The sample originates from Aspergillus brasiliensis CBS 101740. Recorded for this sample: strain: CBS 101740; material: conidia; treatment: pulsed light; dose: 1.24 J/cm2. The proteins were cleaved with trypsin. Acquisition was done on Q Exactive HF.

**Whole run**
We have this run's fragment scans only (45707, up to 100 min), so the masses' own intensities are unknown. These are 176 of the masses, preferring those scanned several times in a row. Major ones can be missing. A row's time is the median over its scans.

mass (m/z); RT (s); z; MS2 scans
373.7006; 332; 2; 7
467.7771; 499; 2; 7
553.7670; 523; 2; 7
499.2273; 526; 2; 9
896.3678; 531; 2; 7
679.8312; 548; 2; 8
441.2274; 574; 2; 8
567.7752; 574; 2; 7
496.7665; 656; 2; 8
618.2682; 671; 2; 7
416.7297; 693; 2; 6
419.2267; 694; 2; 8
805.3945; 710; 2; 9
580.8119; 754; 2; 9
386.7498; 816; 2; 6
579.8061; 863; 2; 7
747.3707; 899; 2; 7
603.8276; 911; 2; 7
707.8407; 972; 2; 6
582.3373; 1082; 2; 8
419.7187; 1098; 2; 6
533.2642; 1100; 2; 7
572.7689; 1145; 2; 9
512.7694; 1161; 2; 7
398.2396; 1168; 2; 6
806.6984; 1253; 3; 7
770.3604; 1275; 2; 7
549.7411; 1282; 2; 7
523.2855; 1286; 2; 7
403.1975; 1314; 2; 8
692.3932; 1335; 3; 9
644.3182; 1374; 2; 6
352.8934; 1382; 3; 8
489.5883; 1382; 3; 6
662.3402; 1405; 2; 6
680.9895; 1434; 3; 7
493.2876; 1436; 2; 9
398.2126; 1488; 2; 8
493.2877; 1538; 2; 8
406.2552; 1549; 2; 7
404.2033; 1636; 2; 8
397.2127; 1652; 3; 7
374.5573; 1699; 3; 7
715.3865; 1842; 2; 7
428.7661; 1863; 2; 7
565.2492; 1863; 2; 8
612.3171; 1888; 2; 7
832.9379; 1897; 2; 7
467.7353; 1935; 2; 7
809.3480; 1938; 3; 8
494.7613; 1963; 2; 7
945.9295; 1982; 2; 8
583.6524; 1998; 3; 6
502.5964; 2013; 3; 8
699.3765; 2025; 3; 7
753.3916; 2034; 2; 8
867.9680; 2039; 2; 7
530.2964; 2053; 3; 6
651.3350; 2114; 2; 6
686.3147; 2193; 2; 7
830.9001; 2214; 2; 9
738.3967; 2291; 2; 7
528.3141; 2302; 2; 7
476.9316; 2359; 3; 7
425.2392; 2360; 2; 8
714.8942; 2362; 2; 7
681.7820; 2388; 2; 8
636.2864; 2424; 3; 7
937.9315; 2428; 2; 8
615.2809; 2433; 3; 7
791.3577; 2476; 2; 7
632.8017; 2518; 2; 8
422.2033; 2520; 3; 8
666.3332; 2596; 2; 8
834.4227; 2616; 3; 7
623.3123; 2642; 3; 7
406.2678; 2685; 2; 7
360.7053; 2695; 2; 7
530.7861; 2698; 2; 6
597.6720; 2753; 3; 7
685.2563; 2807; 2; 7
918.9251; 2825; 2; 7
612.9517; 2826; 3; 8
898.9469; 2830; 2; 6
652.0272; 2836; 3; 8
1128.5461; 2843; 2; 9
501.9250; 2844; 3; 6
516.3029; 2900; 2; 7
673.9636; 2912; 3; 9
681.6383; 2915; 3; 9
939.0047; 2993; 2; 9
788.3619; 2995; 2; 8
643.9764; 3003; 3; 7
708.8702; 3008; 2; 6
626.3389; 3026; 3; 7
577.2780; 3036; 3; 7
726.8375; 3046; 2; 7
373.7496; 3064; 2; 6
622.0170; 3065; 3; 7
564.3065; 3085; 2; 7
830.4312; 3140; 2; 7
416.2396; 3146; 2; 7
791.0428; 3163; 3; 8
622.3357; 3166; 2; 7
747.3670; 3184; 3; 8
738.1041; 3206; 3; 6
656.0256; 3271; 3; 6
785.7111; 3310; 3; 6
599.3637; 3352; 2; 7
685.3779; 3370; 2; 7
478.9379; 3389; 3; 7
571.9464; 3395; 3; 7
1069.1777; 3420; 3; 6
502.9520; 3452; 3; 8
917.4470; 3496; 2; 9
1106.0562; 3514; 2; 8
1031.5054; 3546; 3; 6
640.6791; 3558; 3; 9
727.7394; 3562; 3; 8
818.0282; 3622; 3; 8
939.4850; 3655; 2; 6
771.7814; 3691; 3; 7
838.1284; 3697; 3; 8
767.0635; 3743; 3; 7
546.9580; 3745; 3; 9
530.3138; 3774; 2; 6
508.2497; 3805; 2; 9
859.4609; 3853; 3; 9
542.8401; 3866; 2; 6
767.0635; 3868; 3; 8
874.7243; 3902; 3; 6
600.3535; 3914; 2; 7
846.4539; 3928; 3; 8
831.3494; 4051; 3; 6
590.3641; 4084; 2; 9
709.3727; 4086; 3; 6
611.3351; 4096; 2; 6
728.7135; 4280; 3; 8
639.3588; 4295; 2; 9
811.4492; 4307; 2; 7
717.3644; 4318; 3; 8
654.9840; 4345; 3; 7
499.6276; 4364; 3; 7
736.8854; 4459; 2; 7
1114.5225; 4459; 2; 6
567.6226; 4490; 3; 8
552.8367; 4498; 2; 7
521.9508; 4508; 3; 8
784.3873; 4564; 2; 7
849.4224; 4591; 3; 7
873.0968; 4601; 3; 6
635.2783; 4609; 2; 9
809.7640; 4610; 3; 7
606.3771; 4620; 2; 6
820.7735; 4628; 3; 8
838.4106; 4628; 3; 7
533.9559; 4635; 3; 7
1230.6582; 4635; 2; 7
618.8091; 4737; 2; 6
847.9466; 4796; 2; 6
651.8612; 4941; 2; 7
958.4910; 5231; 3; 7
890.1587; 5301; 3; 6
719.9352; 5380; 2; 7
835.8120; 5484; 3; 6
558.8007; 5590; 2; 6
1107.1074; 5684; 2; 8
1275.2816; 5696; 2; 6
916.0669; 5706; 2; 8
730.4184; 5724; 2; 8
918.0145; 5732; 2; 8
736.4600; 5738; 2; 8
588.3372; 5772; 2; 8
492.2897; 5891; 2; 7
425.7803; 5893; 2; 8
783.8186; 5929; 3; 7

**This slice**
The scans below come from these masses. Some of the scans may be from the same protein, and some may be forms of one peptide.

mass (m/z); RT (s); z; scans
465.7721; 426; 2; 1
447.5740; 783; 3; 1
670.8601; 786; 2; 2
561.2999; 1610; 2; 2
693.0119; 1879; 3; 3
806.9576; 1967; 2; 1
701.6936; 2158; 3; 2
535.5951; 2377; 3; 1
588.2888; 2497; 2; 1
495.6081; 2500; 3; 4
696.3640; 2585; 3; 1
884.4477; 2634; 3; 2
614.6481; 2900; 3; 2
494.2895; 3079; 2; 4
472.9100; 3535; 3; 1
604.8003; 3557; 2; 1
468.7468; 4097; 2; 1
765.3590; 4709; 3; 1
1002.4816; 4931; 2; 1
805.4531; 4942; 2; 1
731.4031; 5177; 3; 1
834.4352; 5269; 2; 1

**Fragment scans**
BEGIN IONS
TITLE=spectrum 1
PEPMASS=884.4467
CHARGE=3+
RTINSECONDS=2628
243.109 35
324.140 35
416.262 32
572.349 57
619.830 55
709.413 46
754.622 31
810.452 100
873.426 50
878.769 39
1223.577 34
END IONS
Peak assignments: 416.26 y4; 572.35 y6; 709.41 y7; 810.45 y8; 619.83 y13++; 243.11 b2; 878.77 p-NH3+++
Interpretation: NQGLNHTYIVTGDSGNGLTHGVLAGR
Conf.: 60%
Alternative assignments: none of these [40%]
From: Rieske domain-containing protein (ASPBRDRAFT_43625, A0A1L9UKJ0), if the peptide is right

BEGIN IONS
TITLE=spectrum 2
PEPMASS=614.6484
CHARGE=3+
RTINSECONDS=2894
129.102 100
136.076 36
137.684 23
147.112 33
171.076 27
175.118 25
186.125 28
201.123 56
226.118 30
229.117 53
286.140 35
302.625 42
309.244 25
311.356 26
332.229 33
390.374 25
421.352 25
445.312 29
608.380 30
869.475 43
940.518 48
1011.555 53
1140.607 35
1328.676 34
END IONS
Peak assignments: 147.11 y1; 332.23 y3; 445.31 y4; 608.38 y5; 869.48 y7; 940.52 y8; 1011.56 y9; 1140.61 y10; 1328.68 y12; 229.12 b2; 286.14 b3; 129.10 y1-H2O; 201.12 a2; 186.13 internal-GK; 136.08 imm. Y
Interpretation: IDGVESTEAANFYLGKK
Conf.: 99%
Alternative assignments: none in contention
From: Ribosomal protein L35Ae (ASPBRDRAFT_26215, A0A1L9UVP2)

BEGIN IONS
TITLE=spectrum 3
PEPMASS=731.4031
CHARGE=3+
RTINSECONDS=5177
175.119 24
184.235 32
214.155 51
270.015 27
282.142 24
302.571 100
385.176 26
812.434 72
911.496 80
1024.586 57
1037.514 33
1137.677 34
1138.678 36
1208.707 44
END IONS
Peak assignments: 175.12 y1; 812.43 y7; 911.50 y8; 1024.59 y9; 1137.68 y10; 1208.71 y11; 1037.51 b10-H2O; 214.16 a2; 1138.68 y10 isotope
Interpretation: QIATLDDQVALIVQALTHSR
Conf.: 90%
Alternative assignments: none in contention
From: DM2 domain-containing protein (ASPBRDRAFT_155725, A0A1L9UG55)

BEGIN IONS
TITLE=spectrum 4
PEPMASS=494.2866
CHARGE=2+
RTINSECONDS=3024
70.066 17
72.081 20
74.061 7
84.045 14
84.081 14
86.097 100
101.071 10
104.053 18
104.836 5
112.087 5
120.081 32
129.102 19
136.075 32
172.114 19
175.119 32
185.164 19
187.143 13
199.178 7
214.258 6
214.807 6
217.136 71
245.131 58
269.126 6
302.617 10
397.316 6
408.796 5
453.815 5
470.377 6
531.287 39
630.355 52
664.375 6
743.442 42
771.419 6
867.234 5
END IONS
Peak assignments: 175.12 y1; 531.29 y5; 630.36 y6; 743.44 y7; 245.13 b2; 217.14 a2; 72.08 imm. V; 84.05 imm. E-H2O; 86.10 imm. L/I; 104.05 imm. M; 112.09 imm. R-NH3
Interpretation: MLIVGGLER
Conf.: 99%
Alternative assignments: none in contention
From: Lysine--tRNA ligase (ASPBRDRAFT_36867, A0A1L9V152)

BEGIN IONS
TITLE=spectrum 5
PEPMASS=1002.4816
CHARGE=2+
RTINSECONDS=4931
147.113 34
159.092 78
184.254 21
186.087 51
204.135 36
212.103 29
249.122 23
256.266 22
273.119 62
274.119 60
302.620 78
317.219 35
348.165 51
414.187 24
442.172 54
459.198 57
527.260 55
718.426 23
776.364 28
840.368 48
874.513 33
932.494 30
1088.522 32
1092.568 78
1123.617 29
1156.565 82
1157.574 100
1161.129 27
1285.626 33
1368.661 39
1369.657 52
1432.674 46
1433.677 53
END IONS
Peak assignments: 147.11 y1; 204.14 y2; 317.22 y3; 1156.57 y10; 1285.63 y11; 1432.67 y12; 274.12 b2; 459.20 b4; 1092.57 y10-CH4SO; 442.17 b4-NH3; 273.12 internal-SGQ; 159.09 imm. W; 1157.57 y10 isotope; 1433.68 y12 isotope
Interpretation: WSGQIFEPVDYM(ox)AFIGK
Conf.: 99%
Alternative assignments: none in contention
From: Rieske domain-containing protein (ASPBRDRAFT_43625, A0A1L9UKJ0)

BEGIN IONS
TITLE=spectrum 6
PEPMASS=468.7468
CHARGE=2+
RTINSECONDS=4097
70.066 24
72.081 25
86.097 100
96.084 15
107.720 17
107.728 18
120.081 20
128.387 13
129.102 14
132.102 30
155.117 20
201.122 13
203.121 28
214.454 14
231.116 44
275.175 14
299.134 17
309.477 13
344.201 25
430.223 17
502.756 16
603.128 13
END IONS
Peak assignments: 132.10 y1; 430.22 y4; 231.12 b2; 344.20 b3; 203.12 a2; 299.13 internal-PSN; 70.07 imm. P; 72.08 imm. V; 86.10 imm. L/I
Interpretation: VMLYPSNI
Conf.: 95%
Alternative assignments: none in contention
From: Ribosomal protein L35Ae (ASPBRDRAFT_26215, A0A1L9UVP2)

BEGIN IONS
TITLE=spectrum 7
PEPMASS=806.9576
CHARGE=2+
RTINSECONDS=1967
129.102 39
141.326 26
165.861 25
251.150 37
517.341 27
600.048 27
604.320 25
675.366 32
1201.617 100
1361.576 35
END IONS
Peak assignments: 517.34 y5; 1201.62 y11; 129.10 y1-H2O; 675.37 b13-H2O++
Interpretation: KLGLPASYHEGLTVK
Conf.: 60%
Alternative assignments: none of these [40%]
From: Rieske domain-containing protein (ASPBRDRAFT_43625, A0A1L9UKJ0), if the peptide is right

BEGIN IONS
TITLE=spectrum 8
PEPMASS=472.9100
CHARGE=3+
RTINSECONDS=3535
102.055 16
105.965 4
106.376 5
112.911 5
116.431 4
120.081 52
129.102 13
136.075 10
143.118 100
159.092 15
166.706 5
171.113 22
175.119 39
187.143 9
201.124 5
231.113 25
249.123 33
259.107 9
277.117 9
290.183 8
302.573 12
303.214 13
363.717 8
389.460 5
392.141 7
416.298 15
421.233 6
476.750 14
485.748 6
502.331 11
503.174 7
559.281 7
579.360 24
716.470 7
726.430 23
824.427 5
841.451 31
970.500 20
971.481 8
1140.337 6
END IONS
Peak assignments: 175.12 y1; 303.21 y2; 416.30 y3; 579.36 y4; 290.18 y4++; 726.43 y5; 363.72 y5++; 841.45 y6; 421.23 y6++; 970.50 y7; 485.75 y7++; 559.28 y8++; 171.11 b2; 824.43 y6-NH3; 476.75 y7-H2O++; 143.12 a2; 249.12 internal-EF-CO; 259.11 internal-EF-H2O; 277.12 internal-EF; 102.06 imm. E; 120.08 imm. F; 136.08 imm. Y
Interpretation: GLEFEDFYIKR
Conf.: 99%
Alternative assignments: none in contention
From: RNA helicase (ASPBRDRAFT_112213, A0A1L9V395)

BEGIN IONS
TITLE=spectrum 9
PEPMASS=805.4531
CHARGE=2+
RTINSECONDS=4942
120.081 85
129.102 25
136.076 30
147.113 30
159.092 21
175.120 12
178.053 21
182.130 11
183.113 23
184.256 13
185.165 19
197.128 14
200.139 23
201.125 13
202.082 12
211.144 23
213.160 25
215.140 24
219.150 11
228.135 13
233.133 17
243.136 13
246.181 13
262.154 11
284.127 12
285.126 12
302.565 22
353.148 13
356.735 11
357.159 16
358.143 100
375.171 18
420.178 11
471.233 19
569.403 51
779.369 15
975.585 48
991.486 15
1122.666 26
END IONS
Peak assignments: 147.11 y1; 246.18 y2; 569.40 y5; 975.59 y9; 1122.67 y10; 228.14 b2; 375.17 b3; 129.10 y1-H2O; 357.16 b3-H2O; 358.14 b3-NH3; 471.23 b4-NH3; 200.14 a2; 185.17 internal-IV-CO; 211.14 internal-PL; 213.16 internal-IV; 120.08 imm. F
Interpretation: QVM(ox)LFSATFPLIVK
Conf.: 99%
Alternative assignments: none in contention
From: RNA helicase (ASPBRDRAFT_112213, A0A1L9V395)

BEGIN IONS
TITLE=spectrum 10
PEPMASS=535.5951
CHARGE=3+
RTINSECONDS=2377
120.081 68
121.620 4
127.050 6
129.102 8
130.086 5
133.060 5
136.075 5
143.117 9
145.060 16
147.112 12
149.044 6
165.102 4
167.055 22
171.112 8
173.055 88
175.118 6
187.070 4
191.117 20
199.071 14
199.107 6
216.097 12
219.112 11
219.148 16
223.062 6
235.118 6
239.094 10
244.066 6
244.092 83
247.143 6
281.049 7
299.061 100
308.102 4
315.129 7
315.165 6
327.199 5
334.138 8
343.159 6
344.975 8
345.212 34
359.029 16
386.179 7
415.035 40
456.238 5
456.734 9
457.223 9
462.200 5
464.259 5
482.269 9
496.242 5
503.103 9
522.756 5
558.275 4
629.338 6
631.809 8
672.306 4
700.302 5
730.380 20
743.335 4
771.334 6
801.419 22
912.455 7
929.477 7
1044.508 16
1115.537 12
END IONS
Peak assignments: 147.11 y1; 345.21 y3; 482.27 y4; 629.34 y5; 730.38 y6; 801.42 y7; 929.48 y8; 1044.51 y9; 522.76 y9++; 1115.54 y10; 558.28 y10++; 631.81 y11++; 173.06 b2; 244.09 b3; 343.16 b4; 129.10 y1-H2O; 130.09 y1-NH3; 327.20 y3-H2O; 464.26 y4-H2O; 912.46 y8-NH3; 456.24 y8-H2O++; 456.73 y8-NH3++; 145.06 a2; 216.10 a3; 315.17 a4; 143.12 internal-AV-CO; 171.11 internal-AV; 187.07 internal-AD; 191.12 internal-FA-CO; 199.11 internal-PT; 219.11 internal-FA; 219.15 internal-VF-CO; 235.12 internal-HP; 247.14 internal-VF; 315.13 internal-ADQ; 334.14 internal-FAD; 386.18 internal-TFH; 120.08 imm. F
Interpretation: DGAVFADQATFHPTK
Conf.: 99%
Alternative assignments: none in contention
From: Rieske domain-containing protein (ASPBRDRAFT_43625, A0A1L9UKJ0)

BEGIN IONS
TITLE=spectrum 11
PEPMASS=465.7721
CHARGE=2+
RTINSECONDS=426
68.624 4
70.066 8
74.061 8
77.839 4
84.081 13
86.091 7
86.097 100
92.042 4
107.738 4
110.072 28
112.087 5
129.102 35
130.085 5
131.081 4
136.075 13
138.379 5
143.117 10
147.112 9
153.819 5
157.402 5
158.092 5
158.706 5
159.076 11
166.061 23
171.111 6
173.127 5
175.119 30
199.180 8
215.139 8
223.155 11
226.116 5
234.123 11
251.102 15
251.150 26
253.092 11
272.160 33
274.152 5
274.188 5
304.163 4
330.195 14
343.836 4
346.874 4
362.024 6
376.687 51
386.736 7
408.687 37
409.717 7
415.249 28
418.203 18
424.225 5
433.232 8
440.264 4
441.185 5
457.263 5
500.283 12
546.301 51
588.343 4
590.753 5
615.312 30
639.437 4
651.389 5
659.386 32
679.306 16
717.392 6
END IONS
Peak assignments: 175.12 y1; 304.16 y2; 418.20 y3; 546.30 y4; 659.39 y5; 330.20 y5++; 386.74 y6++; 415.25 y7++; 159.08 b2; 272.16 b3; 158.09 y1-NH3; 74.06 a1; 131.08 a2; 457.26 p-NH3++; 143.12 internal-GL-CO; 171.11 internal-GL; 84.08 imm. K-NH3; 86.10 imm. L/I; 112.09 imm. R-NH3
Interpretation: TGLIKNER
Conf.: 99%
Alternative assignments: none in contention
From: Protein-L-isoaspartate O-methyltransferase (ASPBRDRAFT_51146, A0A1L9V372)

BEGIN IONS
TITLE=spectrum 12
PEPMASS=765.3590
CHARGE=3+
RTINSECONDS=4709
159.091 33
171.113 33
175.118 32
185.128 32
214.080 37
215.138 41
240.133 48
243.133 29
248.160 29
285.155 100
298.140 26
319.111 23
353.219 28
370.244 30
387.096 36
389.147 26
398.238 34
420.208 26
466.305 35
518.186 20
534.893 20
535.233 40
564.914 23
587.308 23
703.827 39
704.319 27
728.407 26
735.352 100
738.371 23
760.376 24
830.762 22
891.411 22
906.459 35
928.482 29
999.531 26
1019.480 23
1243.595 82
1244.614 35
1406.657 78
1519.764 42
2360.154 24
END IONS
Peak assignments: 175.12 y1; 728.41 y5; 928.48 y7; 999.53 y8; 1243.60 y10; 1406.66 y11; 703.83 y11++; 1519.76 y12; 760.38 y12++; 240.13 b3-H2O; 389.15 internal-DC(cam)L
Interpretation: GSIEDC(cam)LLYDEAEAYKYVR
Conf.: 90%
Alternative assignments: none in contention
From: Rieske domain-containing protein (ASPBRDRAFT_43625, A0A1L9UKJ0)

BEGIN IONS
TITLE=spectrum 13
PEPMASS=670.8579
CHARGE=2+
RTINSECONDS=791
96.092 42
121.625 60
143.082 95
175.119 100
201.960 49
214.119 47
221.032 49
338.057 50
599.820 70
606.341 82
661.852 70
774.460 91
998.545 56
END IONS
Peak assignments: 175.12 y1; 774.46 y6; 998.55 y8; 599.82 y10++; 143.08 b2; 214.12 b3; 661.85 p-H2O++
Interpretation: AAAESHTWALKR
Conf.: 90%
Alternative assignments: none in contention
From: Rieske domain-containing protein (ASPBRDRAFT_43625, A0A1L9UKJ0)

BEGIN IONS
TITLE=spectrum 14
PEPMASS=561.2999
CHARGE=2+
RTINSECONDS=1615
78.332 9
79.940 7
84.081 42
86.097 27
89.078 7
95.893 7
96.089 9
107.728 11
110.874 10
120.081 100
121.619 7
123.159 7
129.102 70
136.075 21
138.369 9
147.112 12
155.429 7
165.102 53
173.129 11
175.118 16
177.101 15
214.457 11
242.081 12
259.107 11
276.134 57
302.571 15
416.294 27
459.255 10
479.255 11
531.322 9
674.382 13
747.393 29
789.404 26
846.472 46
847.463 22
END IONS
Peak assignments: 147.11 y1; 416.29 y3; 531.32 y4; 747.39 y6; 846.47 y7; 276.13 b2; 129.10 y1-H2O; 479.26 y8-NH3++; 259.11 b2-NH3; 84.08 imm. K-NH3; 86.10 imm. L/I; 120.08 imm. F
Interpretation: FQVTDDLRK
Conf.: 98%
Alternative assignments: none in contention
From: Lysine--tRNA ligase (ASPBRDRAFT_36867, A0A1L9V152)

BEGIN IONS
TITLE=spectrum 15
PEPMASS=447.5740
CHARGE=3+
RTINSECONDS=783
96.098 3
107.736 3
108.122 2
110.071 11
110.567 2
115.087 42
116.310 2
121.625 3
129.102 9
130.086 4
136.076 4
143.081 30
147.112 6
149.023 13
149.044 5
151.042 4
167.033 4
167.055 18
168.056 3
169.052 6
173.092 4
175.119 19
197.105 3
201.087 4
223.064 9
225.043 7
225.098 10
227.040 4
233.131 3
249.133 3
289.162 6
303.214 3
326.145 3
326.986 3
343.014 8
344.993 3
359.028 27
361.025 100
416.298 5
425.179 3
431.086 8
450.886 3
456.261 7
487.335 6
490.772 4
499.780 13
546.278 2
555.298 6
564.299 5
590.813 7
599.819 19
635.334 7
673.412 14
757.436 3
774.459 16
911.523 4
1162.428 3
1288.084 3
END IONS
The same neutral mass as scan 13, in a different charge state and at about the same time. Recurring here: scan 13's b2, y1, y6 and y10++.
Peak assignments: 175.12 y1; 303.21 y2; 416.30 y3; 487.34 y4; 673.41 y5; 774.46 y6; 911.52 y7; 456.26 y7++; 499.78 y8++; 564.30 y9++; 599.82 y10++; 635.33 y11++; 143.08 b2; 757.44 y6-NH3; 490.77 y8-H2O++; 555.30 y9-H2O++; 590.81 y10-H2O++; 115.09 a2; 173.09 internal-AE-CO; 197.11 internal-SH-CO; 201.09 internal-AE; 225.10 internal-SH; 326.15 internal-SHT; 425.18 internal-AESH; 110.07 imm. H
Interpretation: AAAESHTWALKR
Conf.: 99%
Alternative assignments: none in contention
From: Rieske domain-containing protein (ASPBRDRAFT_43625, A0A1L9UKJ0)

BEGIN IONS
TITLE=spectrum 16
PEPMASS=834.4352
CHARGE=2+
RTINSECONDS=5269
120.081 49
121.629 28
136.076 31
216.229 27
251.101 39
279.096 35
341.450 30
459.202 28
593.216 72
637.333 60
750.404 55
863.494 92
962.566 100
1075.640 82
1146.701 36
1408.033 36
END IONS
Peak assignments: 637.33 y5; 750.40 y6; 863.49 y7; 962.57 y8; 1075.64 y9; 1146.70 y10; 279.10 b2; 593.22 b5; 251.10 a2; 136.08 imm. Y
Interpretation: DYENALVLLGELYR
Conf.: 99%
Alternative assignments: none in contention
From: DM2 domain-containing protein (ASPBRDRAFT_155725, A0A1L9UG55)

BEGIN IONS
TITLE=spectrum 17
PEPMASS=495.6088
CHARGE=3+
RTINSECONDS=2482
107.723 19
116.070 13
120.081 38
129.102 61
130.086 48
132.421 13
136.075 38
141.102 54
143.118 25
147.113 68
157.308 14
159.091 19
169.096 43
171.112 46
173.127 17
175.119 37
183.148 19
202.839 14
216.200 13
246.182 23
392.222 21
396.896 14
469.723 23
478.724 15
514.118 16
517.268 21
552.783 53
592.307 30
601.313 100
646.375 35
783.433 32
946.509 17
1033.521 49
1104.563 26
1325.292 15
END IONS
Peak assignments: 147.11 y1; 246.18 y2; 646.38 y6; 783.43 y7; 392.22 y7++; 946.51 y8; 1033.52 y9; 517.27 y9++; 1104.56 y10; 552.78 y10++; 601.31 y11++; 171.11 b2; 129.10 y1-H2O; 130.09 y1-NH3; 592.31 y11-H2O++; 143.12 a2; 141.10 internal-PA-CO; 169.10 internal-PA; 136.08 imm. Y
Interpretation: LGLPASYHEGLTVK
Conf.: 99%
Alternative assignments: none in contention
From: Rieske domain-containing protein (ASPBRDRAFT_43625, A0A1L9UKJ0)

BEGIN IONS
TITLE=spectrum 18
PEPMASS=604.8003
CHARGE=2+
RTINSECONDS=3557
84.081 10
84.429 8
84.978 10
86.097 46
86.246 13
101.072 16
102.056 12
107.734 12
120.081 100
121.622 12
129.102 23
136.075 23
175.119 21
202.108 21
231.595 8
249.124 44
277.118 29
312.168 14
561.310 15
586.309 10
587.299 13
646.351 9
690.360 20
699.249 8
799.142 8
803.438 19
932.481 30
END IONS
Peak assignments: 175.12 y1; 561.31 y4; 690.36 y5; 803.44 y6; 932.48 y7; 277.12 b2; 249.12 a2; 86.10 imm. L/I; 102.06 imm. E; 120.08 imm. F
Interpretation: FEELETWVR
Conf.: 99%
Alternative assignments: none in contention
From: Rieske domain-containing protein (ASPBRDRAFT_43625, A0A1L9UKJ0)

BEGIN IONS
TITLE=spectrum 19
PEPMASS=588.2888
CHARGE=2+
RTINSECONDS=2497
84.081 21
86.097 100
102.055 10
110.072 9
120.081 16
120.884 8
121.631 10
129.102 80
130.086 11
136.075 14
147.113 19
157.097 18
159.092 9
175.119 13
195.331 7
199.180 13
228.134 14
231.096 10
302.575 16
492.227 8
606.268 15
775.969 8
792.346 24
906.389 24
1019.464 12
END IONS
Peak assignments: 147.11 y1; 492.23 y4; 606.27 y5; 792.35 y6; 906.39 y7; 1019.46 y8; 157.10 b2; 130.09 y1-NH3; 129.10 a2; 228.13 internal-LN; 231.10 internal-TE; 84.08 imm. K-NH3; 86.10 imm. L/I; 102.06 imm. E; 159.09 imm. W
Interpretation: GVLNWNDTEK
Conf.: 99%
Alternative assignments: none in contention
From: Rieske domain-containing protein (ASPBRDRAFT_43625, A0A1L9UKJ0)

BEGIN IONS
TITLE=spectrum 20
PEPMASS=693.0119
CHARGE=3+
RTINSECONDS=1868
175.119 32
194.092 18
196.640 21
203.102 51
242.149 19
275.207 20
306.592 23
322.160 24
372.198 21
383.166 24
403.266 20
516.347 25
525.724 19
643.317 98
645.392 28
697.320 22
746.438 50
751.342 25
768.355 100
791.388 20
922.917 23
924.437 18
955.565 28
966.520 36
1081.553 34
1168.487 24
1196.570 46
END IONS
Peak assignments: 275.21 y2; 403.27 y3; 516.35 y4; 645.39 y5; 746.44 y6; 966.52 y8; 1081.55 y9; 1196.57 y10; 791.39 y14++; 383.17 b4; 697.32 b7; 768.36 b8; 751.34 b8-NH3; 242.15 internal-IQ
Interpretation: TSGHLSNALDDGYTEIQKK
Conf.: 99%
Alternative assignments: none in contention
From: Rieske domain-containing protein (ASPBRDRAFT_43625, A0A1L9UKJ0)

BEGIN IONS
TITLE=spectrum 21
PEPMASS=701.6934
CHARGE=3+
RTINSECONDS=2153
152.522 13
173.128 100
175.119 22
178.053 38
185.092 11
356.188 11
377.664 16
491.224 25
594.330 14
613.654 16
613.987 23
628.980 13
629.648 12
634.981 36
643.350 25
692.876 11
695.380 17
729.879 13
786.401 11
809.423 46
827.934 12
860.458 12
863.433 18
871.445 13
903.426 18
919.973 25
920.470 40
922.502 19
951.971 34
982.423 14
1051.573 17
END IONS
Peak assignments: 175.12 y1; 594.33 y4; 695.38 y5; 809.42 y6; 922.50 y7; 729.88 y12++; 786.40 y13++; 951.97 y16++; 634.98 y16+++; 919.97 y16-CH4SO++; 173.13 a2; 920.47 y16-CH4SO++ isotope
Interpretation: SLPSM(ox)LGHDVQINTQYKR
Conf.: 90%
Alternative assignments: none in contention
From: Rieske domain-containing protein (ASPBRDRAFT_43625, A0A1L9UKJ0)

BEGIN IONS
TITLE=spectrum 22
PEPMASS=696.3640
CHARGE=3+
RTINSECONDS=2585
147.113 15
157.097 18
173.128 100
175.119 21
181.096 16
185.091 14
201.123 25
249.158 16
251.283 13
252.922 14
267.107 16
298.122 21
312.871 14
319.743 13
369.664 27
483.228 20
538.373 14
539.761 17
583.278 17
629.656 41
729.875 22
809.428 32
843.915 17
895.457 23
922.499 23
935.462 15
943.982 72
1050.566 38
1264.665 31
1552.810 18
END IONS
Relative to scan 21, this peptide measures about 15.99 Da lighter. The peaks in common include that scan's y1, y6, y7 and y12++. Shifted by that mass, divided by the ion's charge: scan 21's y16++ to 943.98, y16+++ to 629.66.
Peak assignments: 175.12 y1; 809.43 y6; 922.50 y7; 1050.57 y8; 1264.67 y10; 729.88 y12++; 895.46 y15++; 943.98 y16++; 629.66 y16+++; 201.12 b2; 583.28 b11++; 935.46 y16-NH3++; 173.13 a2; 157.10 internal-PS-CO; 185.09 internal-PS
Interpretation: SLPSMLGHDVQINTQYKR
Conf.: 90%
Alternative assignments: none in contention
From: Rieske domain-containing protein (ASPBRDRAFT_43625, A0A1L9UKJ0)

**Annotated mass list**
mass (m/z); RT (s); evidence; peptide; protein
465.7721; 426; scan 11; TGLIKNER; Protein-L-isoaspartate O-methyltransferase (A0A1L9V372)
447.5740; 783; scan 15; AAAESHTWALKR; Rieske domain-containing protein (A0A1L9UKJ0)
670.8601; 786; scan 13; AAAESHTWALKR; Rieske domain-containing protein (A0A1L9UKJ0)
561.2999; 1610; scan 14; FQVTDDLRK; Lysine--tRNA ligase (A0A1L9V152)
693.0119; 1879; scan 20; TSGHLSNALDDGYTEIQKK; Rieske domain-containing protein (A0A1L9UKJ0)
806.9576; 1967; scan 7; KLGLPASYHEGLTVK (uncertain); Rieske domain-containing protein (A0A1L9UKJ0), if the peptide is right
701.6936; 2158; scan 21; SLPSM(ox)LGHDVQINTQYKR; Rieske domain-containing protein (A0A1L9UKJ0)
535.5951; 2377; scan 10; DGAVFADQATFHPTK; Rieske domain-containing protein (A0A1L9UKJ0)
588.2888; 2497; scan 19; GVLNWNDTEK; Rieske domain-containing protein (A0A1L9UKJ0)
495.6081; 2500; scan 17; LGLPASYHEGLTVK; Rieske domain-containing protein (A0A1L9UKJ0)
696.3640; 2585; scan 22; SLPSMLGHDVQINTQYKR; Rieske domain-containing protein (A0A1L9UKJ0)
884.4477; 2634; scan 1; NQGLNHTYIVTGDSGNGLTHGVLAGR (uncertain); Rieske domain-containing protein (A0A1L9UKJ0), if the peptide is right
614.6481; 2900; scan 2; IDGVESTEAANFYLGKK; Ribosomal protein L35Ae (A0A1L9UVP2)
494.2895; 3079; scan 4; MLIVGGLER; Lysine--tRNA ligase (A0A1L9V152)
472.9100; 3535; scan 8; GLEFEDFYIKR; RNA helicase (A0A1L9V395)
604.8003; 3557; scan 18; FEELETWVR; Rieske domain-containing protein (A0A1L9UKJ0)
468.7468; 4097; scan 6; VMLYPSNI; Ribosomal protein L35Ae (A0A1L9UVP2)
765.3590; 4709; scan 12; GSIEDC(cam)LLYDEAEAYKYVR; Rieske domain-containing protein (A0A1L9UKJ0)
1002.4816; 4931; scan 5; WSGQIFEPVDYM(ox)AFIGK; Rieske domain-containing protein (A0A1L9UKJ0)
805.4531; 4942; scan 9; QVM(ox)LFSATFPLIVK; RNA helicase (A0A1L9V395)
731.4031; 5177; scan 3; QIATLDDQVALIVQALTHSR; DM2 domain-containing protein (A0A1L9UG55)
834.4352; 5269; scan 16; DYENALVLLGELYR; DM2 domain-containing protein (A0A1L9UG55)

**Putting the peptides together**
- Scans 2 and 6: 2 peptides of Ribosomal protein L35Ae (ASPBRDRAFT_26215, A0A1L9UVP2). These scans cover residues 34-50 and 102-109 of its 109 residues.
- Scans 3 and 16: 2 peptides of DM2 domain-containing protein (ASPBRDRAFT_155725, A0A1L9UG55). These scans cover residues 46-59 and 888-907 of its 986 residues.
- Scans 4 and 14: 2 peptides of Lysine--tRNA ligase (ASPBRDRAFT_36867, A0A1L9V152). These scans cover residues 98-106 and 310-318 of its 604 residues.
- Scans 5, 10, 12, 13, 15, 17, 18, 19, 20, 21 and 22: 9 peptides of Rieske domain-containing protein (ASPBRDRAFT_43625, A0A1L9UKJ0). These scans cover residues 80-98, 106-117, 166-179, 189-203, 282-300, 329-337, 350-366, 420-437 and 487-496 of its 539 residues. Scans 1 and 7 may belong here too.
- Scans 8 and 9: 2 peptides of RNA helicase (ASPBRDRAFT_112213, A0A1L9V395). These scans cover residues 1040-1050 and 1216-1229 of its 1467 residues.